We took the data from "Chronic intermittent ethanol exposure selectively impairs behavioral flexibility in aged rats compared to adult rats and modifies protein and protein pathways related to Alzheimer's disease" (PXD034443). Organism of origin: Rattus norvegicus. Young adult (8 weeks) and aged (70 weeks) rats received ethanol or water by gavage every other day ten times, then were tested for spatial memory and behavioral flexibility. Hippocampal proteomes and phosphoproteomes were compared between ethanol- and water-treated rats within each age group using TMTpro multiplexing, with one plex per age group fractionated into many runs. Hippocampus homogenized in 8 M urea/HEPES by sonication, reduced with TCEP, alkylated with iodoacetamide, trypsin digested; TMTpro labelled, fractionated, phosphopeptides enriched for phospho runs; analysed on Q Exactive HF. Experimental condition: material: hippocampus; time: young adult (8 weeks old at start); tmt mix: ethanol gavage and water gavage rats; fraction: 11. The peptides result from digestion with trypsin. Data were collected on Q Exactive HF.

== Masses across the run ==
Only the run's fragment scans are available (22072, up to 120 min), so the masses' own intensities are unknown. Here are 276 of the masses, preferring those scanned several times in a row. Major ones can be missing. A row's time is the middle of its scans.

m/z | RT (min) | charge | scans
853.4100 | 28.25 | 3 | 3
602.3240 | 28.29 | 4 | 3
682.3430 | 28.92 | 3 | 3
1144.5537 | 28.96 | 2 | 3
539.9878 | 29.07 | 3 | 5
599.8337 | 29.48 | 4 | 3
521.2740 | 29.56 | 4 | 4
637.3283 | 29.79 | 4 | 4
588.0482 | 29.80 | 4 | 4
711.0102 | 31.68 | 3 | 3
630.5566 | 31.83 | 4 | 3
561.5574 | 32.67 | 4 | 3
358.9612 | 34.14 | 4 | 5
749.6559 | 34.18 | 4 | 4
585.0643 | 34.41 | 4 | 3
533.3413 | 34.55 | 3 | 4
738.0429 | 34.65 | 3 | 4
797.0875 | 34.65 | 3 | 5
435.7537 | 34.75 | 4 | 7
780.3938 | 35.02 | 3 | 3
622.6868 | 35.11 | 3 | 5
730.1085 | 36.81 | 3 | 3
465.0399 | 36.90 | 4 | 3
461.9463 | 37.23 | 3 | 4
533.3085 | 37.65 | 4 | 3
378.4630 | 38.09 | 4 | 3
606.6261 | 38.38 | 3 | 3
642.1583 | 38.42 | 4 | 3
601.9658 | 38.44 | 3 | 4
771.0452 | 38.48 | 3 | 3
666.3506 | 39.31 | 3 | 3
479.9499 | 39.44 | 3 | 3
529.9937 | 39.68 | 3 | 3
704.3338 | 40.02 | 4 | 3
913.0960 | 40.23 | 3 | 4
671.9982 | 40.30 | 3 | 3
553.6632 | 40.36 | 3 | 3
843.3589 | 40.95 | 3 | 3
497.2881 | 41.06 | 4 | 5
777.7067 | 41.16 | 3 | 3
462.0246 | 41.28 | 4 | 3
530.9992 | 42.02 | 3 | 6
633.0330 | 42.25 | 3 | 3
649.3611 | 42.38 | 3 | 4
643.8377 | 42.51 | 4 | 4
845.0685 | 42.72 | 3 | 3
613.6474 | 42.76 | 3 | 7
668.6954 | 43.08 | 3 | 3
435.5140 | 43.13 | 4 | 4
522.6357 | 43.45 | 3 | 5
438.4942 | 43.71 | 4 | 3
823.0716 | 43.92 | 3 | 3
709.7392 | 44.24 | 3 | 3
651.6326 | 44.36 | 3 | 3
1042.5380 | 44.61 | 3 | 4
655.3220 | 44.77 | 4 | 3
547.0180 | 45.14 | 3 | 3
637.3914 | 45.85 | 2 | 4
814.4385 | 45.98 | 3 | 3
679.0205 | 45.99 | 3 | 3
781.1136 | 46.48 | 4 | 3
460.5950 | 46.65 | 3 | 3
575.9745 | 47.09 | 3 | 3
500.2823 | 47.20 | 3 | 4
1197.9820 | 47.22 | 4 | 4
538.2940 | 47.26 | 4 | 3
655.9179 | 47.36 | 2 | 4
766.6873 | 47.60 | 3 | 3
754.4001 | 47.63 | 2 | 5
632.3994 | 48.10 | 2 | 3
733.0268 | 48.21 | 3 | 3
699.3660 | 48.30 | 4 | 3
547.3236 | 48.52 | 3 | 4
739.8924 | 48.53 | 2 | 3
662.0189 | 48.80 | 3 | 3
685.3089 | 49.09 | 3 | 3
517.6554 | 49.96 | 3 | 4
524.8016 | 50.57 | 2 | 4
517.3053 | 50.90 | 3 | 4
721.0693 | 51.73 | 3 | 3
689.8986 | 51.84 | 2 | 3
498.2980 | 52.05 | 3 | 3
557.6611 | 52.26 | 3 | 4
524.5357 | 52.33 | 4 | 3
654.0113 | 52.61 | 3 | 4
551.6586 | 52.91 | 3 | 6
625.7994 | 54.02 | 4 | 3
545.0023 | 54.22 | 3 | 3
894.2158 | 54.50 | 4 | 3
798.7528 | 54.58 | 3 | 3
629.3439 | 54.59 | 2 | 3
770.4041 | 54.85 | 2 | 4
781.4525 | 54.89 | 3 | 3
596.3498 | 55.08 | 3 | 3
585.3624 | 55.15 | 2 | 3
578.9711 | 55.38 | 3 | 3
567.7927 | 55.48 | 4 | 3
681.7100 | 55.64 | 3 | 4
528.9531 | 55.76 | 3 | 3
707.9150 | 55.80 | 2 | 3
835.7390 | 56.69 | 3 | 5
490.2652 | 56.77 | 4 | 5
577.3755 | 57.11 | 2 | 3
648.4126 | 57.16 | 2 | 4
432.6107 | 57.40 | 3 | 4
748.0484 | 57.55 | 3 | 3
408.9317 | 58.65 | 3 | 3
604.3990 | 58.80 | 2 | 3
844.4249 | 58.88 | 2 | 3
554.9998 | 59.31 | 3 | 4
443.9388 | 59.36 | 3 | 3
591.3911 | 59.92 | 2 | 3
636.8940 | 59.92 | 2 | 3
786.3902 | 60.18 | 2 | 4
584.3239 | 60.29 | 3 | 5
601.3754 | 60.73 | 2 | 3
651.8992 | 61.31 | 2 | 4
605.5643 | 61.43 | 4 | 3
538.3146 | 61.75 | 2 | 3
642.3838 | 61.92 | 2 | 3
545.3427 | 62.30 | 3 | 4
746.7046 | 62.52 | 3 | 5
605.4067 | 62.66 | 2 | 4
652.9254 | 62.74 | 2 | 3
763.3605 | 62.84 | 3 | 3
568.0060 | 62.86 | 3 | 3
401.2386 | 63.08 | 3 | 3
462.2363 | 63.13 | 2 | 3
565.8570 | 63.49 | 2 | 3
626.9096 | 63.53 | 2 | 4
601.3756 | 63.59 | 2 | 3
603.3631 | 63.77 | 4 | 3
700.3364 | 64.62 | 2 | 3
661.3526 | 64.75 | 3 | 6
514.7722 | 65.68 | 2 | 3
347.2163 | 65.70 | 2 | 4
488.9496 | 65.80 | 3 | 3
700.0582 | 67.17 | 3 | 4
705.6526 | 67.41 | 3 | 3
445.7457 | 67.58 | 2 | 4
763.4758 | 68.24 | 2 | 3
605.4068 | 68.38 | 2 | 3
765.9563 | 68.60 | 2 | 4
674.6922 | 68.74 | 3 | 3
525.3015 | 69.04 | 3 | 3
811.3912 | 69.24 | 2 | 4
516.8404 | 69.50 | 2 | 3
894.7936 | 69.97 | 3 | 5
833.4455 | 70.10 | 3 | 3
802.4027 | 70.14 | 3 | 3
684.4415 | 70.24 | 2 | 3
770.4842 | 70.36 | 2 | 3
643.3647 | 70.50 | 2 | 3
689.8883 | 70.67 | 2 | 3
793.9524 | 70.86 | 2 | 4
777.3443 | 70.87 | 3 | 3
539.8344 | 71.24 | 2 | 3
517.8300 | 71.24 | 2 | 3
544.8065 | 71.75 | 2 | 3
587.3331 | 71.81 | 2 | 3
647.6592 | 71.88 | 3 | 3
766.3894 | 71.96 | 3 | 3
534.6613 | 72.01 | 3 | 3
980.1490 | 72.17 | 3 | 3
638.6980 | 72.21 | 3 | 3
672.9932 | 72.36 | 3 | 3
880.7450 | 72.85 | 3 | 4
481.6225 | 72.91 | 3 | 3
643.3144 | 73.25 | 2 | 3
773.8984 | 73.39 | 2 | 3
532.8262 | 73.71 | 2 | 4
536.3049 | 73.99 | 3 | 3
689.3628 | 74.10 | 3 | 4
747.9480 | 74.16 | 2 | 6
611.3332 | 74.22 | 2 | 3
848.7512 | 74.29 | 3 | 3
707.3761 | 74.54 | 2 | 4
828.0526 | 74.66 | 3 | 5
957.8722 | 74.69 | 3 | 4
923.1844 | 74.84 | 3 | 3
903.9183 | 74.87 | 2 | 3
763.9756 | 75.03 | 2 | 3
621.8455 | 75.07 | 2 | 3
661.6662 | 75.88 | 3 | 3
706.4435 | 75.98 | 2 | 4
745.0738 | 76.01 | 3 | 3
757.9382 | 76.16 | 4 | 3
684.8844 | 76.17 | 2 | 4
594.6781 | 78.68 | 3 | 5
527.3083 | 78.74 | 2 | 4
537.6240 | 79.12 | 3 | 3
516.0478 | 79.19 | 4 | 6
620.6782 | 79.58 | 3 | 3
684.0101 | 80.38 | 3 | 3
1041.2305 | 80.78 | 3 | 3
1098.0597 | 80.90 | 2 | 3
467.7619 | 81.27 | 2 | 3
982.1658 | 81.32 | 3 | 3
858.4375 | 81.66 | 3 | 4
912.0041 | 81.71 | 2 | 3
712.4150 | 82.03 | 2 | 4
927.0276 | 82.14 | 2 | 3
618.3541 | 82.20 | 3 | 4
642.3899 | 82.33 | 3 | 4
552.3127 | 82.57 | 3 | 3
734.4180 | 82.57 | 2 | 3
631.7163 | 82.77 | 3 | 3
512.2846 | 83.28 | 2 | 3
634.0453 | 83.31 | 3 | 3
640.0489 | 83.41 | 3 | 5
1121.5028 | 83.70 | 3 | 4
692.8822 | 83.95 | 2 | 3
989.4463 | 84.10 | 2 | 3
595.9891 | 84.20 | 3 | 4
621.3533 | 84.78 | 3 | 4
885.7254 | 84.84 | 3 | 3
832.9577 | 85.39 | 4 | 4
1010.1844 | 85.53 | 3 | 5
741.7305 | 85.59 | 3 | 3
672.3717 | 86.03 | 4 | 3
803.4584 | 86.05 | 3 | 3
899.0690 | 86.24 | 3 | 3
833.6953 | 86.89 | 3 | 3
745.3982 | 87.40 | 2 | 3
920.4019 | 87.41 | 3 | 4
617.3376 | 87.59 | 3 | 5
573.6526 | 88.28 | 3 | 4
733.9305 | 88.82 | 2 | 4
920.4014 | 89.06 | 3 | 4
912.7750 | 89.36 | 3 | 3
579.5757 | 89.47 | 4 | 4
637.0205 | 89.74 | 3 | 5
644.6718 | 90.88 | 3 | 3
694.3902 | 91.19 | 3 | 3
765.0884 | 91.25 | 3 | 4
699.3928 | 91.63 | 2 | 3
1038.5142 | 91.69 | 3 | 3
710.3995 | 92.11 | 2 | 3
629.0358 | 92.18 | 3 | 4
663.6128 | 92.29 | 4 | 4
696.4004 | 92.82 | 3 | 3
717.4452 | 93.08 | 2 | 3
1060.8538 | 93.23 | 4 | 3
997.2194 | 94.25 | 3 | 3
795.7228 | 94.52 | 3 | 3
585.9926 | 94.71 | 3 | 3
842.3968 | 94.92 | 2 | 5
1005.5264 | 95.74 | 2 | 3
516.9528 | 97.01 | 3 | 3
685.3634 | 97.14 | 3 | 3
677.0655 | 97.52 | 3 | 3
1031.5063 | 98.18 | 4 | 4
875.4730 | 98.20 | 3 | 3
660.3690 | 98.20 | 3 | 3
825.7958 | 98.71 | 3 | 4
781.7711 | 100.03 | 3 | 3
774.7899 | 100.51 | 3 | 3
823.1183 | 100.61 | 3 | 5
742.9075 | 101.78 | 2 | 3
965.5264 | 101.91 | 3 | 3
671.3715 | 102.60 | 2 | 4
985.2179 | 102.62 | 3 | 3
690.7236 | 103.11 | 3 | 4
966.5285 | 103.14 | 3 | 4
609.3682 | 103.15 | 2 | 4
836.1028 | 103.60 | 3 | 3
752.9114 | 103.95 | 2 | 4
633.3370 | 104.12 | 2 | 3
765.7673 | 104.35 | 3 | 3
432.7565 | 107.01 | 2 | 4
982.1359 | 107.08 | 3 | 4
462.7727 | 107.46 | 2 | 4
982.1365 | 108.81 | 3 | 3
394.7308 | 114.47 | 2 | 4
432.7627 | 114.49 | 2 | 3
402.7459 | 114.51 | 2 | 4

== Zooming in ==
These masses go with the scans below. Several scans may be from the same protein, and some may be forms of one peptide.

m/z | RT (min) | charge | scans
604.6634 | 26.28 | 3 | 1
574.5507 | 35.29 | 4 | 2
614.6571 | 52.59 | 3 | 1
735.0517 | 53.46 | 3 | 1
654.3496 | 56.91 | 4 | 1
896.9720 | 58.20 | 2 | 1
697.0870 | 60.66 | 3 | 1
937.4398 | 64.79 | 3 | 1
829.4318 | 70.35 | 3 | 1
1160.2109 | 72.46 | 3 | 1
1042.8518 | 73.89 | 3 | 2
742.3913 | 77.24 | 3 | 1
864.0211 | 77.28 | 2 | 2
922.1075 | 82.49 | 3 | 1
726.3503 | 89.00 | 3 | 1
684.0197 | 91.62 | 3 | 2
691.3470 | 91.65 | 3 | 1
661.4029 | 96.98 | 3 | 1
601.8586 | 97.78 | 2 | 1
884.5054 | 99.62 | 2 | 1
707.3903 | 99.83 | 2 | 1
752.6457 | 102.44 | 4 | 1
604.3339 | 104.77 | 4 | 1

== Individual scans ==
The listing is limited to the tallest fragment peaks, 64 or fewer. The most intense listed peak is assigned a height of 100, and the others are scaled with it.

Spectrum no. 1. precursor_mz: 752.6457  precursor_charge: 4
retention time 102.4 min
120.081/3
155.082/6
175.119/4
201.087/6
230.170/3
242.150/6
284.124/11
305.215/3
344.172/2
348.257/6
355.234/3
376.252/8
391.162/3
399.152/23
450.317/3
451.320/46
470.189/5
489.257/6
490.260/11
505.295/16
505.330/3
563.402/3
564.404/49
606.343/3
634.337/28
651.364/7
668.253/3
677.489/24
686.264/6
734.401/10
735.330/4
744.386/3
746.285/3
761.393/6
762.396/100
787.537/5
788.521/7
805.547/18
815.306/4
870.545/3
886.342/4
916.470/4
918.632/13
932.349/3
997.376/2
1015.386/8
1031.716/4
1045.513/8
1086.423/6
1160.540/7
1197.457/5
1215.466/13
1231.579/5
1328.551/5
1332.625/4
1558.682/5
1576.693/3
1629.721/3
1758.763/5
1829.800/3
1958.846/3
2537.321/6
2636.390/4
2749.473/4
Peaks accounted for: 155.08 (internal PG) | 201.09 (internal EA) | 242.15 (internal IQ) | 284.12 (internal PGE) | 305.22 (intact tag) | 348.26 (a1) | 355.23 (internal IIQ) | 376.25 (b1) | 399.15 (internal PGED) | 451.32 (y1) | 470.19 (internal PGEDA) | 505.30 (b2) | 564.40 (y2) | 606.34 (a3) | 634.34 (b3) | 677.49 (y3) | 734.40 (a4) | 744.39 (b4-H2O) | 762.40 (b4) | 787.54 (y4-H2O) | 788.52 (y4-NH3) | 805.55 (y4) | 916.47 (b6) | 918.63 (y5) | 1031.72 (y6) | 1045.51 (b7) | 1160.54 (b8) | 1231.58 (b9) | 1332.63 (b10) | 1558.68 (b12-H2O) | 1576.69 (b12) | 1629.72 (b13-H2O) | 1758.76 (b14-H2O) | 1829.80 (b15-H2O) | 1958.85 (b16-H2O)
Best match: [+304.2071]-AEEQPGEDATDEAEAEIIQLLK[+304.2071]
ID confidence: confident, 99%
Next best: none
Protein: Tetratricopeptide repeat protein 19, mitochondrial (Ttc19, D4A6D7)

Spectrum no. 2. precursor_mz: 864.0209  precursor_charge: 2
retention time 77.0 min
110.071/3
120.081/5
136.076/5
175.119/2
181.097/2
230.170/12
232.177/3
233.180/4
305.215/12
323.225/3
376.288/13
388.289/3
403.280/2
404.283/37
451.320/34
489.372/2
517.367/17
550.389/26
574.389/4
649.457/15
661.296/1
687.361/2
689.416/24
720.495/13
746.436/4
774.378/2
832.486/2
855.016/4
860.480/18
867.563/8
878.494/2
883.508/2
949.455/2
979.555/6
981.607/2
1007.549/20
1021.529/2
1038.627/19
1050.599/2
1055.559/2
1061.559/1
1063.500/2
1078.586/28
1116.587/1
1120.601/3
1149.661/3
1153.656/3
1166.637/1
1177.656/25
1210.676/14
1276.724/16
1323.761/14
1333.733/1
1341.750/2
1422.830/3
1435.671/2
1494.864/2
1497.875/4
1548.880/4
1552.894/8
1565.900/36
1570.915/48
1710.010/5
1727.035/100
Peaks accounted for: 120.08 (immonium F) | 305.22 (intact tag) | 376.29 (a1) | 404.28 (b1) | 451.32 (y1) | 489.37 (a2) | 517.37 (b2) | 550.39 (y2) | 574.39 (b3) | 649.46 (y3) | 689.42 (b4) | 720.50 (y4) | 746.44 (b5) | 832.49 (a6) | 855.02 (p-H2O^2+) | 860.48 (b6) | 867.56 (y5) | 979.56 (a7) | 981.61 (y6) | 1007.55 (b7) | 1038.63 (y7) | 1061.56 (b8-NH3) | 1078.59 (b8) | 1149.66 (a9) | 1153.66 (y8) | 1177.66 (b9) | 1210.68 (y9) | 1276.72 (b10) | 1323.76 (y10) | 1727.04 (p)
Best match: [+304.2071]-VIGDGNFAVVK[+304.2071]
ID confidence: confident, 99%
Next best: none
Protein: Serine/threonine-protein kinase DCLK2 (Dclk2, Q5MPA9)

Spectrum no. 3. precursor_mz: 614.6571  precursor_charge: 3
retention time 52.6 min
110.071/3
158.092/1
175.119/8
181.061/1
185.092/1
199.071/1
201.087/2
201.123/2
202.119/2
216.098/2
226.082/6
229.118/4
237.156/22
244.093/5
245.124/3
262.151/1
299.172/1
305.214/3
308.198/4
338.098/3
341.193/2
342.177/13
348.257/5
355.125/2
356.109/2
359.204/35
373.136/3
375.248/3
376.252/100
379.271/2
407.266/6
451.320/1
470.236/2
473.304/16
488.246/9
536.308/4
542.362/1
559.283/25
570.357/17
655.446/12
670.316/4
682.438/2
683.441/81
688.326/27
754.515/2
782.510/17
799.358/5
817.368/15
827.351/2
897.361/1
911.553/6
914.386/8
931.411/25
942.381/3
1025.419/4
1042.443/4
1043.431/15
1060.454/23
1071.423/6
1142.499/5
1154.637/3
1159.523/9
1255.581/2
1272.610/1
Peaks accounted for: 158.09 (y1-NH3) | 175.12 (y1) | 185.09 (internal PS) | 201.09 (internal EA) | 201.12 (internal VE-CO) | 216.10 (internal EN-CO) | 226.08 (internal EN-H2O) | 229.12 (internal VE) | 244.09 (internal EN) | 245.12 (y2-NH3) | 262.15 (y2) | 305.21 (intact tag) | 308.20 (internal PPL) | 341.19 (y3-H2O) | 342.18 (y3-NH3) | 348.26 (a1) | 355.13 (internal ENE-H2O) | 359.20 (y3) | 373.14 (internal ENE) | 376.25 (b1) | 407.27 (internal PPLV) | 470.24 (y4-H2O) | 473.30 (b2) | 488.25 (y4) | 536.31 (internal PPLVE) | 542.36 (a3) | 559.28 (y5) | 570.36 (b3) | 655.45 (a4) | 670.32 (y6-H2O) | 683.44 (b4) | 688.33 (y6) | 754.52 (a5) | 782.51 (b5) | 799.36 (y7-H2O) | 817.37 (y7) | 911.55 (b6) | 914.39 (y8-NH3) | 931.41 (y8) | 1042.44 (y9-H2O) | 1043.43 (y9-NH3) | 1060.45 (y9) | 1142.50 (y10-NH3) | 1154.64 (b8) | 1159.52 (y10) | 1255.58 (y11-NH3) | 1272.61 (y11)
Best match: [+304.2071]-APPLVENEEAEPSR
ID confidence: confident, 99%
Next best: none
Protein: PDZ domain-containing protein GIPC1 (Gipc1, Q9Z254)

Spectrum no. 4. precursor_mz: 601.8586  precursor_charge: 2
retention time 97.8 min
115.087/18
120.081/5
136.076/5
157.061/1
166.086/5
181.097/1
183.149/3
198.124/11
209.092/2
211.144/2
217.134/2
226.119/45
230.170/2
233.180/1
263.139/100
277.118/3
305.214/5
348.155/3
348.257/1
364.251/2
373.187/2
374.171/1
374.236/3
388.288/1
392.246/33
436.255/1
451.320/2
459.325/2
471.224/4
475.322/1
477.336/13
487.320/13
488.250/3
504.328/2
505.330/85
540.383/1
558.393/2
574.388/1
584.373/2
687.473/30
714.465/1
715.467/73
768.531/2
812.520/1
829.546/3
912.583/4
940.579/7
Peaks accounted for: 120.08 (immonium F) | 166.09 (y1) | 183.15 (internal IP-CO) | 198.12 (internal PQ-CO) | 211.14 (internal IP) | 226.12 (internal PQ) | 263.14 (y2) | 305.21 (intact tag) | 364.25 (a1) | 373.19 (y3-H2O) | 374.17 (y3-NH3) | 392.25 (b1) | 436.26 (internal PIPQ) | 471.22 (y4-NH3) | 477.34 (a2) | 487.32 (b2-H2O) | 488.25 (y4) | 505.33 (b2) | 574.39 (a3) | 584.37 (b3-H2O) | 687.47 (a4) | 715.47 (b4) | 812.52 (b5) | 912.58 (a6) | 940.58 (b6)
Best match: [+304.2071]-SIPIPQPF
ID confidence: confident, 99%
Next best: none
Protein: non-specific serine/threonine protein kinase (Braf, A0ABK0LDY4)

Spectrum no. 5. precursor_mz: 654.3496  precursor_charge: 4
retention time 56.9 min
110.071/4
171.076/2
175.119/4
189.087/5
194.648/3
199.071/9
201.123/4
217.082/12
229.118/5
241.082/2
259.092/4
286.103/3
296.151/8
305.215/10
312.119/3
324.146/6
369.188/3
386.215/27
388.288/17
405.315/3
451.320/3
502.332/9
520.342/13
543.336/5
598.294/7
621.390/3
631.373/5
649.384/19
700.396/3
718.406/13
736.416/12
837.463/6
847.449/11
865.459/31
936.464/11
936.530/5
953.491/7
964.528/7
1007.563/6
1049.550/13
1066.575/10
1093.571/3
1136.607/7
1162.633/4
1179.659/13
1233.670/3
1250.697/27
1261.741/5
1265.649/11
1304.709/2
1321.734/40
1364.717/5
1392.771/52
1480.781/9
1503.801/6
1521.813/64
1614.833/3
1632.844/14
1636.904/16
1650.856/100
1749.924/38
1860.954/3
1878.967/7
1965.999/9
Peaks accounted for: 175.12 (y1) | 189.09 (internal SE-CO) | 199.07 (internal SE-H2O) | 201.12 (internal EV-CO) | 217.08 (internal SE) | 229.12 (internal EV) | 241.08 (internal EE-H2O) | 259.09 (internal EE) | 305.22 (intact tag) | 369.19 (y3-NH3) | 386.22 (y3) | 405.32 (a1) | 502.33 (b2-H2O) | 520.34 (b2) | 598.29 (y5) | 621.39 (a3) | 631.37 (b3-H2O) | 649.38 (b3) | 718.41 (b4-H2O) | 736.42 (b4) | 837.46 (a5) | 847.45 (b5-H2O) | 865.46 (b5) | 936.46 (y8-NH3) | 936.53 (a6) | 953.49 (y8) | 964.53 (b6) | 1049.55 (y9-NH3) | 1066.58 (y9) | 1093.57 (b7) | 1162.63 (y10-NH3) | 1179.66 (y10) | 1233.67 (y11-NH3) | 1250.70 (y11) | 1304.71 (y12-NH3) | 1321.73 (y12) | 1392.77 (y13) | 1503.80 (y14-H2O) | 1521.81 (y14) | 1632.84 (y15-H2O) | 1650.86 (y15) | 1749.92 (y16) | 1878.97 (y17) | 1966.00 (y18)
Best match: [+304.2071]-KSESEVEEAAAIIAQRPDNPR
ID confidence: fairly confident, 95%
Next best: K[+304.2071]SESEVEEAAAIIAQRPDNPR, doubtful, 5%
Too few site-determining ions to place the modification firmly.
Protein: Drebrin (Dbn1, Q07266)

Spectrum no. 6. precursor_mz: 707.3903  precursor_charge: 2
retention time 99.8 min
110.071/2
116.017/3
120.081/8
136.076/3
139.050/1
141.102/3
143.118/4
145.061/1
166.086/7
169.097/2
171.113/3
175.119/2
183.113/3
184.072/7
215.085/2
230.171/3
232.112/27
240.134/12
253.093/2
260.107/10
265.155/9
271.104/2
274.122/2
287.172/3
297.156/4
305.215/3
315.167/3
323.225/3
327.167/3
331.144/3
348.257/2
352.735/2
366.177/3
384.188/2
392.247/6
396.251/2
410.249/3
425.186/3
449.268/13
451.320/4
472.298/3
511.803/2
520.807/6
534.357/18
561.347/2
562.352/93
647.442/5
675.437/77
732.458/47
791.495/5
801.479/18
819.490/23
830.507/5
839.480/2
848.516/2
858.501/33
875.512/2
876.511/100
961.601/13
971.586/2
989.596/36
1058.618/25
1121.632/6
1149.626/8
Peaks accounted for: 120.08 (immonium F) | 143.12 (internal GI-CO) | 145.06 (internal GS) | 166.09 (y1) | 171.11 (internal GI) | 232.11 (internal C[+57.0215]V-CO) | 260.11 (internal C[+57.0215]V) | 265.16 (y2) | 274.12 (internal LC[+57.0215]) | 305.22 (intact tag) | 315.17 (internal IGSG) | 331.14 (internal GLC[+57.0215]) | 392.25 (b1) | 425.19 (y3) | 449.27 (b2) | 534.36 (a3) | 562.35 (b3) | 647.44 (a4) | 675.44 (b4) | 732.46 (b5) | 791.50 (a6) | 801.48 (b6-H2O) | 819.49 (b6) | 848.52 (a7) | 858.50 (b7-H2O) | 876.51 (b7) | 961.60 (a8) | 971.59 (b8-H2O) | 989.60 (b8) | 1121.63 (a9) | 1149.63 (b9)
Best match: [+304.2071]-SGIIGSGLC[+57.0215]VF
ID confidence: confident, 99%
Next best: none
Protein: Sphingomyelin phosphodiesterase 2 (Smpd2, Q9ET64)

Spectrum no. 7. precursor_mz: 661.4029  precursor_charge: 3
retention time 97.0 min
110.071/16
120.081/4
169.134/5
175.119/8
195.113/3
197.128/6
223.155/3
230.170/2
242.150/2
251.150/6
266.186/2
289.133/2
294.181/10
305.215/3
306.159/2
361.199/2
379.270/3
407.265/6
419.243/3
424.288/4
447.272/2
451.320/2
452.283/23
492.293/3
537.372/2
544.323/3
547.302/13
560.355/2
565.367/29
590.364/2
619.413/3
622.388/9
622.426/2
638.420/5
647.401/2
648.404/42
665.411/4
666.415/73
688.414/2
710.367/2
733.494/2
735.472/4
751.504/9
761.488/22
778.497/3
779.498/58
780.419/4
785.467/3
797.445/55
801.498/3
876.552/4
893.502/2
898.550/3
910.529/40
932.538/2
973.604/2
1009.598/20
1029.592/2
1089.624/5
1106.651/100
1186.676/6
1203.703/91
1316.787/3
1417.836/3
Peaks accounted for: 110.07 (immonium H) | 120.08 (immonium F) | 169.13 (internal PV-CO) | 175.12 (y1) | 195.11 (internal PP) | 197.13 (internal PV) | 223.16 (internal LH-CO) | 242.15 (internal LQ) | 251.15 (internal LH) | 289.13 (y2-NH3) | 294.18 (internal PPV) | 305.22 (intact tag) | 306.16 (y2) | 407.27 (internal LPPV) | 419.24 (y3) | 424.29 (a1) | 447.27 (internal PVLH) | 452.28 (b1) | 492.29 (internal LHLQ) | 537.37 (a2) | 544.32 (internal PPVLH) | 547.30 (y4) | 560.36 (internal PVLHL) | 565.37 (b2) | 638.42 (a3) | 648.40 (b3-H2O) | 666.42 (b3) | 688.41 (internal PVLHLQ) | 751.50 (a4) | 761.49 (b4-H2O) | 779.50 (b4) | 780.42 (y6-NH3) | 797.45 (y6) | 876.55 (b5) | 893.50 (y7-NH3) | 910.53 (y7) | 973.60 (b6) | 1009.60 (y8) | 1089.62 (y9-NH3) | 1106.65 (y9) | 1186.68 (y10-NH3) | 1203.70 (y10) | 1316.79 (y11) | 1417.84 (y12)
Best match: [+304.2071]-FLTLPPVLHLQLMR
ID confidence: confident, 99%
Next best: none
Protein: Ubiquitin carboxyl-terminal hydrolase 7 (Usp7, Q4VSI4)

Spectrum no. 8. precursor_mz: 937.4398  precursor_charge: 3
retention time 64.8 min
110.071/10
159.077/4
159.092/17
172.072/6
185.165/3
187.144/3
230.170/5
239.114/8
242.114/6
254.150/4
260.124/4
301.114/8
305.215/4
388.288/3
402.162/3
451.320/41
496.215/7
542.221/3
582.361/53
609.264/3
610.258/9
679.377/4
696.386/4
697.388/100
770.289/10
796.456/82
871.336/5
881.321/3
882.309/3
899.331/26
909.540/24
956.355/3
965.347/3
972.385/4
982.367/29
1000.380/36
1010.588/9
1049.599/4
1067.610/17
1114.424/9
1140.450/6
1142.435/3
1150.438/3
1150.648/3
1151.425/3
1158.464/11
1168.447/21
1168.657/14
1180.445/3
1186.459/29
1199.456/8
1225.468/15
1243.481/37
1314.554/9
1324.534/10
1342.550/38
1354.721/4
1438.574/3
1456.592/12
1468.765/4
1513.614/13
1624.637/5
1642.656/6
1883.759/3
Peaks accounted for: 110.07 (immonium H) | 159.08 (internal TG) | 159.09 (immonium W) | 172.07 (internal NG) | 239.11 (b2) | 242.11 (internal TGT-H2O) | 260.12 (internal TGT) | 301.11 (internal NGE) | 305.22 (intact tag) | 402.16 (internal NGET) | 451.32 (y1) | 496.22 (b4) | 582.36 (y2) | 610.26 (b5) | 679.38 (y3-H2O) | 697.39 (y3) | 770.29 (b6) | 796.46 (y4) | 871.34 (a7) | 881.32 (b7-H2O) | 882.31 (b7-NH3) | 899.33 (b7) | 909.54 (y5) | 972.39 (a8) | 982.37 (b8-H2O) | 1000.38 (b8) | 1010.59 (y6) | 1049.60 (y7-H2O) | 1067.61 (y7) | 1150.65 (y8-H2O) | 1158.46 (a9) | 1168.45 (b9-H2O) | 1168.66 (y8) | 1186.46 (b9) | 1225.47 (b10-H2O) | 1243.48 (b10) | 1314.55 (a11) | 1324.53 (b11-H2O) | 1342.55 (b11) | 1354.72 (y10) | 1438.57 (b12-H2O) | 1456.59 (b12) | 1468.77 (y11) | 1513.61 (b13) | 1624.64 (b14-H2O) | 1642.66 (b14) | 1883.76 (b17-H2O)
Best match: HTQENC[+57.0215]ETWGVNGETGTLVDMK[+304.2071]
ID confidence: confident, 99%
Next best: none
Protein: T-complex protein 1 subunit gamma (Cct3, Q6P502)

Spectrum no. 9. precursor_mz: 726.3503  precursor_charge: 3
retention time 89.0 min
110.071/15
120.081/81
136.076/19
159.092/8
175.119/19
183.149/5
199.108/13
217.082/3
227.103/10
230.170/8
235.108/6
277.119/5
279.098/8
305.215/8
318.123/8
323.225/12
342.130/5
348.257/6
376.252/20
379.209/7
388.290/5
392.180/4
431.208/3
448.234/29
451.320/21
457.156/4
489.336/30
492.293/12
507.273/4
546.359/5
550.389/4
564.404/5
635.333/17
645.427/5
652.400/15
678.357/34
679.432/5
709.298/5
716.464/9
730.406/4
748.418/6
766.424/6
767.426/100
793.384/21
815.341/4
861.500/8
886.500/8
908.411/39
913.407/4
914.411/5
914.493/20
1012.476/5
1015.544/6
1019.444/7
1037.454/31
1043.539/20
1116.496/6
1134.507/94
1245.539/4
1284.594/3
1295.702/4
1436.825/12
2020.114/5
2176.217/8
Peaks accounted for: 120.08 (immonium F) | 136.08 (immonium Y) | 175.12 (y1) | 199.11 (internal EP-CO) | 227.10 (internal EP) | 277.12 (internal FE) | 279.10 (internal YD) | 305.22 (intact tag) | 342.13 (internal PEN[+0.9840]) | 348.26 (a1) | 376.25 (b1) | 379.21 (y3) | 392.18 (internal LYD) | 457.16 (internal PEN[+0.9840]D) | 489.34 (b2) | 492.29 (y4) | 652.40 (b3) | 678.36 (y6) | 767.43 (b4) | 793.38 (y7) | 886.50 (a5) | 908.41 (y8) | 914.49 (b5) | 1015.54 (a6) | 1019.44 (y9-H2O) | 1037.45 (y9) | 1043.54 (b6) | 1116.50 (y10-H2O) | 1134.51 (y10) | 1245.54 (y11-H2O)
Best match: [+304.2071]-ALYDFEPEN[+0.9840]DGELGFR
ID confidence: confident, 99%
Next best: none
Protein: Endophilin-A2 (Sh3gl1, O35964)

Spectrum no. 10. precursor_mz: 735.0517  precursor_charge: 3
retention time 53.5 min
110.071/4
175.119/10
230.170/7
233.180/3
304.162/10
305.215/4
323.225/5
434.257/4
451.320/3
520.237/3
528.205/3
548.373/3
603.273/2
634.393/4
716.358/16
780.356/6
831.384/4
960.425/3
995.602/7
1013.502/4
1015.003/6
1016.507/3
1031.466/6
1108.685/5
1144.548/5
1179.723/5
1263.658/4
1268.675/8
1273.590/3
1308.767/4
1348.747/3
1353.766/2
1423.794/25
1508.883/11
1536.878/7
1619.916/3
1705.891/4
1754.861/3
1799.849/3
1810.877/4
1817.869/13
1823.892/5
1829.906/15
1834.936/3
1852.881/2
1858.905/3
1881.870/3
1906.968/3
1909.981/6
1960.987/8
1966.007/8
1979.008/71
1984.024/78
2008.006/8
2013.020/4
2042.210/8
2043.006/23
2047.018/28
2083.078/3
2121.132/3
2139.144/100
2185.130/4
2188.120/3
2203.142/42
Peaks accounted for: 175.12 (y1) | 304.16 (y2) | 305.22 (intact tag) | 434.26 (b1) | 520.24 (y4) | 603.27 (y5-CH4SO) | 716.36 (y6-CH4SO) | 780.36 (y6) | 831.38 (y7-CH4SO) | 960.43 (y8-CH4SO) | 995.60 (b3) | 1031.47 (y9-CH4SO) | 1108.69 (b4) | 1144.55 (y10-CH4SO) | 1179.72 (b5) | 1273.59 (y11-CH4SO) | 1308.77 (b6) | 1423.79 (b7) | 1508.88 (a8) | 1536.88 (b8) | 1619.92 (b9-CH4SO) | 1705.89 (y12-CH4SO) | 2203.14 (p)
Best match: [+304.2071]-EK[+304.2071]ELAEDIM[+15.9949]SEER
ID confidence: fairly confident, 90%
Next best: none
Protein: Tetratricopeptide repeat protein 19, mitochondrial (Ttc19, D4A6D7)

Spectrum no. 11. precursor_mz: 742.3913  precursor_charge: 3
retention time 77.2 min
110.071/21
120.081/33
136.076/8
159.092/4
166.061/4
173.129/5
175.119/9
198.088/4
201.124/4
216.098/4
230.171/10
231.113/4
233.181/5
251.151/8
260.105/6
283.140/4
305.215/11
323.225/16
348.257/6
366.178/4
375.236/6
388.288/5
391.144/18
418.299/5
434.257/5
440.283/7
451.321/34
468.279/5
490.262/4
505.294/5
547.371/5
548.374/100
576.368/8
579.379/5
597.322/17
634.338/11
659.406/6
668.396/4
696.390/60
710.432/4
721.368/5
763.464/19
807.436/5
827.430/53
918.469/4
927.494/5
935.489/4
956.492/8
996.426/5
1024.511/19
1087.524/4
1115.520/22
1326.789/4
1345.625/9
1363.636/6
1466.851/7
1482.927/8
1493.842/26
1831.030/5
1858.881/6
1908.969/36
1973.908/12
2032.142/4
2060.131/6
Peaks accounted for: 120.08 (immonium F) | 136.08 (immonium Y) | 173.13 (internal TV-CO) | 198.09 (internal SQ-H2O) | 201.12 (internal TV) | 216.10 (internal SQ) | 260.11 (internal MQ) | 305.22 (intact tag) | 440.28 (a1) | 451.32 (y1) | 468.28 (b1) | 548.37 (y2) | 597.32 (b2) | 659.41 (y3-NH3) | 668.40 (a3) | 696.39 (b3) | 763.46 (y4) | 827.43 (b4) | 1087.52 (a6) | 1115.52 (b6) | 1345.63 (b8-H2O) | 1363.64 (b8)
Best match: [+304.2071]-YEVMQC[+57.0215]FTVSQPK[+304.2071]
ID confidence: confident, 99%
Next best: none
Protein: Nuclear receptor coactivator (Ncoa1, A0A8I6GLM3)

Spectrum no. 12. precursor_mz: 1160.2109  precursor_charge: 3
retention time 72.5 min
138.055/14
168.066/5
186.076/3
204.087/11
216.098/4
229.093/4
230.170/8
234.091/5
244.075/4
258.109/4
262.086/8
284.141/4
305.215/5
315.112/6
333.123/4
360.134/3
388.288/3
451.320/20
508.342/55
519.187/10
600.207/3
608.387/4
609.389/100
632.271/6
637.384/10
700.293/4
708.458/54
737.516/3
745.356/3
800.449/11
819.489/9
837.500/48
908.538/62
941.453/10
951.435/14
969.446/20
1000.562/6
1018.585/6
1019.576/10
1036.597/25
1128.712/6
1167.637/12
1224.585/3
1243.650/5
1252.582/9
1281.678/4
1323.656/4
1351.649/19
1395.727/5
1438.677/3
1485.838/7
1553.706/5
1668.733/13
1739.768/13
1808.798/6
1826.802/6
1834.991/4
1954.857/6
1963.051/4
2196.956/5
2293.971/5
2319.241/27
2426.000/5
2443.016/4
Peaks accounted for: 216.10 (internal SQ) | 229.09 (internal NN) | 234.09 (a2) | 244.08 (b2-H2O) | 258.11 (internal QE) | 262.09 (b2) | 284.14 (internal PW) | 305.22 (intact tag) | 315.11 (b3-H2O) | 333.12 (b3) | 360.13 (internal NNM) | 451.32 (y1) | 508.34 (y2) | 519.19 (b5) | 609.39 (y3) | 632.27 (b6) | 700.29 (internal PWVSDD) | 708.46 (y4) | 745.36 (b7) | 819.49 (y5-H2O) | 837.50 (y5) | 908.54 (y6) | 941.45 (a9) | 951.44 (b9-H2O) | 969.45 (b9) | 1018.59 (y7-H2O) | 1019.58 (y7-NH3) | 1036.60 (y7) | 1167.64 (y8) | 1224.59 (a11) | 1252.58 (b11) | 1281.68 (y9) | 1323.66 (a12) | 1351.65 (b12) | 1395.73 (y10) | 1438.68 (b13) | 1553.71 (b14) | 1668.73 (b15) | 1739.77 (b16) | 1808.80 (b17-H2O) | 1826.80 (b17) | 1954.86 (b18) | 2293.97 (b21-H2O) | 2426.00 (b22-NH3) | 2443.02 (b22)
Best match: C[+57.0215]TAGEILSHPWVSDDASQENNMQAEVTGK[+304.2071]
ID confidence: confident, 99%
Next best: none
Protein: Serine/threonine-protein kinase DCLK2 (Dclk2, Q5MPA9)

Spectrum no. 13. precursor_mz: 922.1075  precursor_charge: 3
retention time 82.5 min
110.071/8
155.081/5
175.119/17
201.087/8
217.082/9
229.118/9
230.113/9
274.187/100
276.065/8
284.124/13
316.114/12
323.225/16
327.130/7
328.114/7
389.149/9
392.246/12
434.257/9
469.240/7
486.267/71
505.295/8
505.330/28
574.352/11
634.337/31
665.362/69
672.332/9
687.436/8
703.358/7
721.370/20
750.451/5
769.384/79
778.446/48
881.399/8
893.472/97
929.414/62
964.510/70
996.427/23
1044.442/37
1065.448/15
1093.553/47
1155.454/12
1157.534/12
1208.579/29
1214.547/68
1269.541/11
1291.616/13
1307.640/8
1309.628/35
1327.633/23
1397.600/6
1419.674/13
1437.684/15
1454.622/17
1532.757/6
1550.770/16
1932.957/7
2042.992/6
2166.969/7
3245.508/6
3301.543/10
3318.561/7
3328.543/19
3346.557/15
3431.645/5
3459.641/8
Peaks accounted for: 155.08 (internal PG) | 175.12 (y1) | 201.09 (internal AE) | 217.08 (internal DT) | 229.12 (internal LD) | 230.11 (internal TQ) | 274.19 (y2) | 276.07 (internal DC[+57.0215]) | 284.12 (internal PGE) | 316.11 (internal DAE) | 389.15 (internal C[+57.0215]LD) | 392.25 (b1) | 469.24 (y4-NH3) | 486.27 (y4) | 505.33 (b2) | 665.36 (b3) | 672.33 (y6) | 750.45 (a4) | 769.38 (y7) | 778.45 (b4) | 893.47 (b5) | 929.41 (y8) | 964.51 (b6) | 1044.44 (y9) | 1093.55 (b7) | 1157.53 (y10) | 1208.58 (b8) | 1214.55 (y11) | 1291.62 (b9-H2O) | 1309.63 (b9) | 1327.63 (y12) | 1419.67 (b10-H2O) | 1437.68 (b10) | 1532.76 (b11-H2O) | 1550.77 (b11)
Best match: [+304.2071]-SLC[+57.0215]LDAEDTQLGLDC[+57.0215]PGEPDVR
ID confidence: confident, 99%
Next best: none
Protein: Pleckstrin and Sec7 domain containing 2 (Psd2, A0ABK0L6K1)

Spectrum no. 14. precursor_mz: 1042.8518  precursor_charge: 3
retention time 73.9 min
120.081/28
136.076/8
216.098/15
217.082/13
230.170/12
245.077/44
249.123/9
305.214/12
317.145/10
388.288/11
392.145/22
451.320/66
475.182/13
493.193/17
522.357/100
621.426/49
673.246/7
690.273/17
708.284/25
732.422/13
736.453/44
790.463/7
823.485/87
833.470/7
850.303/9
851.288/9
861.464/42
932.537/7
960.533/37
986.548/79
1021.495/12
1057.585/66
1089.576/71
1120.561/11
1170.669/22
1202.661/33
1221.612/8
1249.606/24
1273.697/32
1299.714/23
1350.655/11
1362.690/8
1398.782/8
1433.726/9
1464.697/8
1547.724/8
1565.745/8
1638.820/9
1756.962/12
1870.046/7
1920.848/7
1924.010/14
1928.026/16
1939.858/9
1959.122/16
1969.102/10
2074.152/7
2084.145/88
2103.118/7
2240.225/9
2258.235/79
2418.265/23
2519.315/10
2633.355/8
Peaks accounted for: 120.08 (immonium F) | 136.08 (immonium Y) | 216.10 (internal TN) | 217.08 (a2) | 245.08 (b2) | 249.12 (internal FT) | 305.21 (intact tag) | 317.15 (internal TNT) | 392.15 (b3) | 451.32 (y1) | 475.18 (b4-H2O) | 493.19 (b4) | 522.36 (y2) | 621.43 (y3) | 690.27 (b6-H2O) | 708.28 (b6) | 732.42 (internal PSDK[+304.2071]) | 736.45 (y4) | 790.46 (internal K[+304.2071]EVE) | 823.49 (y5) | 850.30 (b7-H2O) | 851.29 (b7-NH3) | 861.46 (internal PSDK[+304.2071]E) | 960.53 (internal PSDK[+304.2071]EV) | 986.55 (y6) | 1057.59 (y7) | 1170.67 (y8) | 1299.71 (y9) | 1398.78 (y10) | 1939.86 (b14-NH3)
Best match: DEFTNTC[+57.0215]PSDK[+304.2071]EVEIAYSDVAK[+304.2071]
ID confidence: confident, 99%
Next best: none
Protein: Chloride intracellular channel protein 4 (Clic4, Q9Z0W7)

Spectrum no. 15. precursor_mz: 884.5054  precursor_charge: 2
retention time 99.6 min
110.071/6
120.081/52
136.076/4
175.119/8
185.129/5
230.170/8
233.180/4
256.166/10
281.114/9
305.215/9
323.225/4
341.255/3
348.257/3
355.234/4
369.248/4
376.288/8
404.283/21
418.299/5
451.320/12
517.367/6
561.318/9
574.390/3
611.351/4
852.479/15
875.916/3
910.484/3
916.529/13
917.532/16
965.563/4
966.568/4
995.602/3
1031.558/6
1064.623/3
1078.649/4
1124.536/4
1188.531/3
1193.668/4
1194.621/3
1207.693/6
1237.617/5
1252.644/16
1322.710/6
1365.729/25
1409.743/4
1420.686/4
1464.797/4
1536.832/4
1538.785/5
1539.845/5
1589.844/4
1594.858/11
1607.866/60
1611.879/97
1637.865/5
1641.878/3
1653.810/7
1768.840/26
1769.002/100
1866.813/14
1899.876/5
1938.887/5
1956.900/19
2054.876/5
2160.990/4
Peaks accounted for: 136.08 (immonium Y) | 175.12 (y1) | 305.22 (intact tag) | 376.29 (a1) | 404.28 (b1) | 517.37 (b2) | 561.32 (y4) | 574.39 (b3) | 852.48 (b5) | 916.53 (y7) | 965.56 (b6) | 966.57 (b6 M+1) | 1031.56 (y8) | 1078.65 (b7) | 1194.62 (y9) | 1207.69 (b8)
Best match: [+304.2071]-VLGYDLLELC[+57.0215]LR
ID confidence: fairly confident, 90%
Next best: none
Protein: Malonyl-CoA-acyl carrier protein transacylase (Mcat, D3ZPF2)

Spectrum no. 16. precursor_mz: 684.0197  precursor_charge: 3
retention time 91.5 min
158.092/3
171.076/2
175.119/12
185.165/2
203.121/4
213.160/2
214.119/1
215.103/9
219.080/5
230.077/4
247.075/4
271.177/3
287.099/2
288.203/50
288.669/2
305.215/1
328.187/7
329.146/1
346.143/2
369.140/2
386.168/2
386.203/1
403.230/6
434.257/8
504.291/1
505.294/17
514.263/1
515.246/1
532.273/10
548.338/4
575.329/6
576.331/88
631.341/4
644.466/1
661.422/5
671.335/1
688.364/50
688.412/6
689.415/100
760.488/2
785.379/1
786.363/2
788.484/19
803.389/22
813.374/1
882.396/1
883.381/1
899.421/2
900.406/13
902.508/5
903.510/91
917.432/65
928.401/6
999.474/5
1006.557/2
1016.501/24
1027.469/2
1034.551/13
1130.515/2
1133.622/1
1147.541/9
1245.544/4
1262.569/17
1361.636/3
Peaks accounted for: 158.09 (y1-NH3) | 175.12 (y1) | 185.17 (internal LV-CO) | 213.16 (internal LV) | 214.12 (internal VN) | 215.10 (internal VD) | 219.08 (internal DM-CO) | 230.08 (internal ND) | 247.08 (internal DM) | 271.18 (y2-NH3) | 287.10 (internal NDG) | 288.20 (y2) | 305.22 (intact tag) | 328.19 (internal LVD) | 329.15 (internal VND) | 346.14 (internal VDM) | 386.17 (internal VNDG) | 386.20 (y3-NH3) | 403.23 (y3) | 434.26 (b1) | 505.29 (b2) | 514.26 (y4-H2O) | 515.25 (y4-NH3) | 532.27 (y4) | 548.34 (a3) | 576.33 (b3) | 631.34 (y5) | 661.42 (a4) | 671.34 (y6-NH3) | 688.36 (y6) | 689.42 (b4) | 760.49 (a5) | 785.38 (y7-H2O) | 786.36 (y7-NH3) | 788.48 (b5) | 803.39 (y7) | 899.42 (y8-H2O) | 900.41 (y8-NH3) | 903.51 (b6) | 917.43 (y8) | 999.47 (y9-NH3) | 1006.56 (a7) | 1016.50 (y9) | 1034.55 (b7) | 1130.52 (y10-NH3) | 1133.62 (b8) | 1147.54 (y10) | 1245.54 (y11-NH3) | 1262.57 (y11) | 1361.64 (y12)
Best match: [+304.2071]-EAALVDMVNDGVEDLR
ID confidence: confident, 99%
Next best: none
Protein: Glutathione S-transferase P (Gstp1, P04906)

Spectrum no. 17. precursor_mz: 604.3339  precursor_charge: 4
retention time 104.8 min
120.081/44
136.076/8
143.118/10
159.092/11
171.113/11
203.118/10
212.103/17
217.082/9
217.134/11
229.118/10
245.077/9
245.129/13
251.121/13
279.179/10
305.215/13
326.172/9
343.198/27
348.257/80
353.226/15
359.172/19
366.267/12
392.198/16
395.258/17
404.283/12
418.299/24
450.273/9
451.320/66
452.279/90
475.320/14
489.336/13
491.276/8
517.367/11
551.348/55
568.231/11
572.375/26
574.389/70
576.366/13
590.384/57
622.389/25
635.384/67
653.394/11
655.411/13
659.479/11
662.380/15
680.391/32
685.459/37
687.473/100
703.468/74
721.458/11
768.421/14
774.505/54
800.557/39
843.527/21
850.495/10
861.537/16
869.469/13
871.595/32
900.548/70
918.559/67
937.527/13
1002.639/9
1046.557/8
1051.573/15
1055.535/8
Peaks accounted for: 159.09 (immonium W) | 305.22 (intact tag) | 404.28 (b1) | 451.32 (y1) | 517.37 (b2) | 574.39 (b3) | 635.38 (y2-H2O) | 653.39 (y2) | 659.48 (a4) | 687.47 (b4) | 768.42 (y3) | 800.56 (b5) | 869.47 (y4) | 871.60 (b6) | 1002.64 (b7) | 1055.54 (y6)
Best match: [+304.2071]-VLGILAMIDEGETDW[+15.9949]K[+304.2071]
ID confidence: fairly confident, 90%
Next best: none
Protein: inorganic diphosphatase (Ppa1, Q499R7)

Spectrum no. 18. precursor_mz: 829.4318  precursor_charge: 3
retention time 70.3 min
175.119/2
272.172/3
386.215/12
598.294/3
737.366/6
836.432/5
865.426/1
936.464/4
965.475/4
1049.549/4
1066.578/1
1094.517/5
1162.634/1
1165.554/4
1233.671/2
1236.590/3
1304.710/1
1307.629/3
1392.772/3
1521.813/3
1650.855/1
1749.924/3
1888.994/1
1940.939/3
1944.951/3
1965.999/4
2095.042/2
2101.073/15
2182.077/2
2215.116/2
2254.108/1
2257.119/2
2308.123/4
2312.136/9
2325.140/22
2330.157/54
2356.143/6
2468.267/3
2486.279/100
Against scan 5, this peptide measures about 128.10 Da lighter. Shared peaks include that scan's y3, y5, y9, y13, y14, y15, y16 and y18. Shifted by that mass: that scan's b5 to 737.37 (b4 here), b6 to 836.43 (b5 here), b7 to 965.48 (b6 here).
Peaks accounted for: 175.12 (y1) | 272.17 (y2) | 386.22 (y3) | 598.29 (y5) | 737.37 (b4) | 836.43 (b5) | 865.43 (y7-NH3) | 936.46 (y8-NH3) | 965.48 (b6) | 1049.55 (y9-NH3) | 1066.58 (y9) | 1094.52 (b7) | 1162.63 (y10-NH3) | 1165.55 (b8) | 1233.67 (y11-NH3) | 1236.59 (b9) | 1304.71 (y12-NH3) | 1307.63 (b10) | 1392.77 (y13) | 1521.81 (y14) | 1650.86 (y15) | 1749.92 (y16) | 1888.99 (b15) | 1966.00 (y18) | 2095.04 (y19) | 2101.07 (b17) | 2215.12 (b18) | 2486.28 (p)
Best match: [+304.2071]-SESEVEEAAAIIAQRPDNPR
ID confidence: confident, 99%
Next best: none
Protein: Drebrin (Dbn1, Q07266)

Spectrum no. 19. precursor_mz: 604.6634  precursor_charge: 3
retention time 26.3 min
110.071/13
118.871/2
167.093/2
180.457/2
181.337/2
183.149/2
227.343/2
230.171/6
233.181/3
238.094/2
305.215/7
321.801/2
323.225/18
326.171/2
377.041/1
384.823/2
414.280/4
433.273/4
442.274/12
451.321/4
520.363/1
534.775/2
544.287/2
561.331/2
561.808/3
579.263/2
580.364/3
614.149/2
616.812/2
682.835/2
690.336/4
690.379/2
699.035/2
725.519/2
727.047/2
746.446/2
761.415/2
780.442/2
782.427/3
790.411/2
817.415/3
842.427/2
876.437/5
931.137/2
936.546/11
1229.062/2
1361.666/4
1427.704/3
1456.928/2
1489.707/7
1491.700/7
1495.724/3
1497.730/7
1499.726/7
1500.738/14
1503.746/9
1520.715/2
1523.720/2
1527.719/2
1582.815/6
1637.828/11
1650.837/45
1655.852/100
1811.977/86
Peaks accounted for: 305.22 (intact tag) | 433.27 (b1) | 451.32 (y1) | 561.33 (b2) | 561.81 (y7^2+) | 580.36 (y2) | 616.81 (b8^2+) | 690.38 (b3) | 761.42 (b4) | 780.44 (y4) | 876.44 (b5) | 936.55 (y5) | 1361.67 (b9) | 1811.98 (p)
Best match: [+304.2071]-QQEADRAEEK[+304.2071]
ID confidence: fairly confident, 90%
Next best: none
Protein: Sphingomyelin phosphodiesterase 2 (Smpd2, Q9ET64)

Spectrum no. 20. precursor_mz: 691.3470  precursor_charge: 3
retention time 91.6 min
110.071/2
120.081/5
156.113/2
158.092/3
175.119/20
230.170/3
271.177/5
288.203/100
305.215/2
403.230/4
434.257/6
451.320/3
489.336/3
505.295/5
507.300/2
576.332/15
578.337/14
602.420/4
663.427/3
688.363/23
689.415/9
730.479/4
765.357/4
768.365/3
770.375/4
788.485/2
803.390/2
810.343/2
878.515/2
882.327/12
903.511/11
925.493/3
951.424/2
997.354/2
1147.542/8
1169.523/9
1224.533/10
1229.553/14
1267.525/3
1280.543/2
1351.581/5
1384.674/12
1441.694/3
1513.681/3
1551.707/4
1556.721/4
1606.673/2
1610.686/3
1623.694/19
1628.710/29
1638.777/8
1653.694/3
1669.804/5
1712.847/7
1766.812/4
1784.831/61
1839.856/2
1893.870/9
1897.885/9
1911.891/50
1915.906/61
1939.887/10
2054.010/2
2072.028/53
Relative to scan 16, this peptide measures about 21.98 Da heavier. Recurring here: scan 16's b4, b5, y1, y2, y3, y6, y7 and y10. Shifted by that mass: scan 16's b6 to 925.49.
Peaks accounted for: 158.09 (y1-NH3) | 175.12 (y1) | 271.18 (y2-NH3) | 288.20 (y2) | 305.22 (intact tag) | 403.23 (y3) | 434.26 (b1) | 505.30 (b2) | 576.33 (b3) | 688.36 (y6) | 689.42 (b4) | 788.49 (b5) | 803.39 (y7) | 925.49 (b6) | 1147.54 (y10) | 1267.53 (y11-NH3) | 1384.67 (b10) | 1441.69 (b11) | 1638.78 (y15) | 1669.80 (b13) | 1766.81 (b14-H2O) | 1784.83 (b14) | 2072.03 (p)
Best match: [+304.2071]-EAALVDMVNDGVEDLR + a sodium ion in place of a proton (+21.982 Da) (site open)
ID confidence: fairly confident, 90%
Next best: none
Protein: Glutathione S-transferase P (Gstp1, P04906)

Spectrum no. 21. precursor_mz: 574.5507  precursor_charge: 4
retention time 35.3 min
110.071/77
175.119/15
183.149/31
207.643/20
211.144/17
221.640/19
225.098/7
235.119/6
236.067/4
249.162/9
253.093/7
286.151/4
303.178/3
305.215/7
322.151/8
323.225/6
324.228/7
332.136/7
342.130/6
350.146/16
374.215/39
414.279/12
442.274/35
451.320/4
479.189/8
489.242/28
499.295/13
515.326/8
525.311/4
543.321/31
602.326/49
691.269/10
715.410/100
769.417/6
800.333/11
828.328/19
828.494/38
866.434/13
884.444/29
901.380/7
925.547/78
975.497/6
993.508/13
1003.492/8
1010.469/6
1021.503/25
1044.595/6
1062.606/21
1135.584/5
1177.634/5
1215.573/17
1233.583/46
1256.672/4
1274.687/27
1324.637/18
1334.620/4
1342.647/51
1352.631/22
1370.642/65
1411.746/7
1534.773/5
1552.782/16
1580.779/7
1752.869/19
Peaks accounted for: 110.07 (immonium H) | 175.12 (y1) | 183.15 (internal PL-CO) | 211.14 (internal PL) | 221.64 (b1^2+) | 225.10 (internal DH-CO) | 235.12 (internal HP) | 253.09 (internal DH) | 286.15 (y2-NH3) | 303.18 (y2) | 305.22 (intact tag) | 324.23 (internal PLL) | 342.13 (internal PED) | 350.15 (internal DHP) | 374.22 (y3) | 414.28 (a1) | 442.27 (b1) | 479.19 (internal PEDH) | 489.24 (y4) | 515.33 (a2) | 525.31 (b2-H2O) | 543.32 (b2) | 602.33 (y5) | 691.27 (internal PEDHPD) | 715.41 (y6) | 769.42 (b4) | 828.49 (y7) | 866.43 (b5-H2O) | 884.44 (b5) | 925.55 (y8) | 993.51 (a6) | 1003.49 (b6-H2O) | 1021.50 (b6) | 1044.60 (y9-H2O) | 1062.61 (y9) | 1177.63 (y10) | 1215.57 (b8-H2O) | 1233.58 (b8) | 1256.67 (y11-H2O) | 1274.69 (y11) | 1342.65 (a9) | 1352.63 (b9-H2O) | 1370.64 (b9) | 1411.75 (y12) | 1552.78 (a11) | 1580.78 (b11) | 1752.87 (y15)
Best match: [+304.2071]-HTPEDHPDHPLLLDAQR
ID confidence: confident, 99%
Next best: none
Protein: Rho guanine nucleotide exchange factor 17 (Arhgef17, A0A0G2JXT9)

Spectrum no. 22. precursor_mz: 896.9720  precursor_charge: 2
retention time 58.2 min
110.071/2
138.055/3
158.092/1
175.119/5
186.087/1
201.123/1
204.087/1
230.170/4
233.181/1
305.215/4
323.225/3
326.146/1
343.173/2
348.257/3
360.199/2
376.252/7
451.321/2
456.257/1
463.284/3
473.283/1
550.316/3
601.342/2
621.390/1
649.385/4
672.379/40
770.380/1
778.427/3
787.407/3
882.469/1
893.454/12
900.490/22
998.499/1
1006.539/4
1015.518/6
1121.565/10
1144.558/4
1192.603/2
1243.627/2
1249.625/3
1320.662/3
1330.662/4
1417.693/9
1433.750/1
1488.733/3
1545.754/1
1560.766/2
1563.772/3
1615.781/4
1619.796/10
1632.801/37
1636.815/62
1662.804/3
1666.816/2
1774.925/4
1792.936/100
Peaks accounted for: 158.09 (y1-NH3) | 175.12 (y1) | 305.22 (intact tag) | 343.17 (y3-NH3) | 348.26 (a1) | 360.20 (y3) | 376.25 (b1) | 456.26 (y4-NH3) | 463.28 (b2) | 473.28 (y4) | 550.32 (b3) | 601.34 (y6) | 621.39 (a4) | 649.39 (b4) | 672.38 (y7) | 770.38 (y8-NH3) | 778.43 (b5) | 787.41 (y8) | 893.45 (b6) | 900.49 (y9) | 998.50 (y10-NH3) | 1006.54 (b7) | 1015.52 (y10) | 1121.57 (b8) | 1144.56 (y11) | 1192.60 (b9) | 1243.63 (y12) | 1249.63 (b10) | 1320.66 (b11) | 1330.66 (y13) | 1417.69 (y14) | 1433.75 (b12) | 1792.94 (p)
Best match: [+304.2071]-ASSVEDIDAGAIGQR
ID confidence: confident, 99%
Next best: none
Protein: Drebrin (Dbn1, Q07266)

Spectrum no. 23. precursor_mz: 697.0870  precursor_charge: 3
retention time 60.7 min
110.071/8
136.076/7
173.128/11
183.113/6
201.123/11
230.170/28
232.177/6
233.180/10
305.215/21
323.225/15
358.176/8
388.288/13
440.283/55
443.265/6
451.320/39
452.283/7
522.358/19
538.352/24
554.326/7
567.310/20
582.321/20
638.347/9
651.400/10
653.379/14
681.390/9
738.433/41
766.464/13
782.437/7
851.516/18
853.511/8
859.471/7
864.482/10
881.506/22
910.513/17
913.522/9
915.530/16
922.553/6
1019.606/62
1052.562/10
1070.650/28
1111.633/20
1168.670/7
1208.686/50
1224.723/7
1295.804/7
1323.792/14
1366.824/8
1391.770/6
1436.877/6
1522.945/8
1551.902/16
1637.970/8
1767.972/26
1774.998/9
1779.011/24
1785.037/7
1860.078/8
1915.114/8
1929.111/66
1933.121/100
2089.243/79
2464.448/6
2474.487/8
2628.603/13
Peaks accounted for: 305.22 (intact tag) | 451.32 (y1) | 452.28 (b1) | 538.35 (y2) | 567.31 (b2) | 638.35 (b3) | 653.38 (y3) | 766.46 (y4) | 922.55 (y6) | 1019.61 (y7) | 1070.65 (b4) | 1224.72 (b6) | 1295.80 (a7) | 1323.79 (b7) | 1436.88 (b8) | 1522.95 (y9) | 1551.90 (b9) | 1637.97 (y10) | 2089.24 (p)
Best match: [+304.2071]-FN[+0.9840]AK[+304.2071]PGVIDSK[+304.2071]
ID confidence: confident, 99%
Next best: none
Protein: Disks large homolog 2 (Dlg2, Q63622)

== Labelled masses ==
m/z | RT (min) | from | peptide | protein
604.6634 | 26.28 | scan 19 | [+304.2071]-QQEADRAEEK[+304.2071] | Smpd2
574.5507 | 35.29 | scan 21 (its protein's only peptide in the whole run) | [+304.2071]-HTPEDHPDHPLLLDAQR | Arhgef17 (rests on one peptide)
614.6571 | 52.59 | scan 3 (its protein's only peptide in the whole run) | [+304.2071]-APPLVENEEAEPSR | Gipc1 (rests on one peptide)
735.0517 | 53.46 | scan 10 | [+304.2071]-EK[+304.2071]ELAEDIM[+15.9949]SEER | Ttc19
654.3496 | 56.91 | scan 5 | [+304.2071]-KSESEVEEAAAIIAQRPDNPR (site uncertain) | Dbn1
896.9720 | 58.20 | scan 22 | [+304.2071]-ASSVEDIDAGAIGQR | Dbn1
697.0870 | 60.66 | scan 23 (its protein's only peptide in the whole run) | [+304.2071]-FN[+0.9840]AK[+304.2071]PGVIDSK[+304.2071] | Dlg2 (rests on one peptide)
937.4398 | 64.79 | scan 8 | HTQENC[+57.0215]ETWGVNGETGTLVDMK[+304.2071] | Cct3
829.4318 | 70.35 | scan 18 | [+304.2071]-SESEVEEAAAIIAQRPDNPR | Dbn1
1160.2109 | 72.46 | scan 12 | C[+57.0215]TAGEILSHPWVSDDASQENNMQAEVTGK[+304.2071] | Dclk2
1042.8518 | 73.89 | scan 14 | DEFTNTC[+57.0215]PSDK[+304.2071]EVEIAYSDVAK[+304.2071] | Clic4
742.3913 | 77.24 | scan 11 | [+304.2071]-YEVMQC[+57.0215]FTVSQPK[+304.2071] | Ncoa1
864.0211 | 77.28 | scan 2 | [+304.2071]-VIGDGNFAVVK[+304.2071] | Dclk2
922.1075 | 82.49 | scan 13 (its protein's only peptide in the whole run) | [+304.2071]-SLC[+57.0215]LDAEDTQLGLDC[+57.0215]PGEPDVR | Psd2 (rests on one peptide)
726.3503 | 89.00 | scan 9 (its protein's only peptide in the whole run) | [+304.2071]-ALYDFEPEN[+0.9840]DGELGFR | Sh3gl1 (rests on one peptide)
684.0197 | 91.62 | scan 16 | [+304.2071]-EAALVDMVNDGVEDLR | Gstp1
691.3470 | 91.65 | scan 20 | [+304.2071]-EAALVDMVNDGVEDLR + a sodium ion in place of a proton (+21.982 Da) (site open) | Gstp1
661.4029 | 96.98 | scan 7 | [+304.2071]-FLTLPPVLHLQLMR | Usp7
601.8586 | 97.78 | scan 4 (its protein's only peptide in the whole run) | [+304.2071]-SIPIPQPF | Braf (rests on one peptide)
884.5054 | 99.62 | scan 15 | [+304.2071]-VLGYDLLELC[+57.0215]LR | Mcat
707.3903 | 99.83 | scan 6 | [+304.2071]-SGIIGSGLC[+57.0215]VF | Smpd2
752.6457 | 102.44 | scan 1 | [+304.2071]-AEEQPGEDATDEAEAEIIQLLK[+304.2071] | Ttc19
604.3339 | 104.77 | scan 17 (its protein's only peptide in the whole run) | [+304.2071]-VLGILAMIDEGETDW[+15.9949]K[+304.2071] | Ppa1 (rests on one peptide)

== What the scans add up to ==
- Scans 1 and 10: 2 peptides of Tetratricopeptide repeat protein 19, mitochondrial (Ttc19, D4A6D7). These scans cover residues 71-92 and 207-219 of its 365 residues.
- Scans 2 and 12: 2 peptides of Serine/threonine-protein kinase DCLK2 (Dclk2, Q5MPA9). These scans cover residues 414-424 and 655-683 of its 767 residues.
- Scans 5, 18 and 22: 3 peptides of Drebrin (Dbn1, Q07266). These scans cover residues 118-132 and 271-291 of its 707 residues.
- Scans 6 and 19: 2 peptides of Sphingomyelin phosphodiesterase 2 (Smpd2, Q9ET64). These scans cover residues 75-85 and 413-422 of its 422 residues.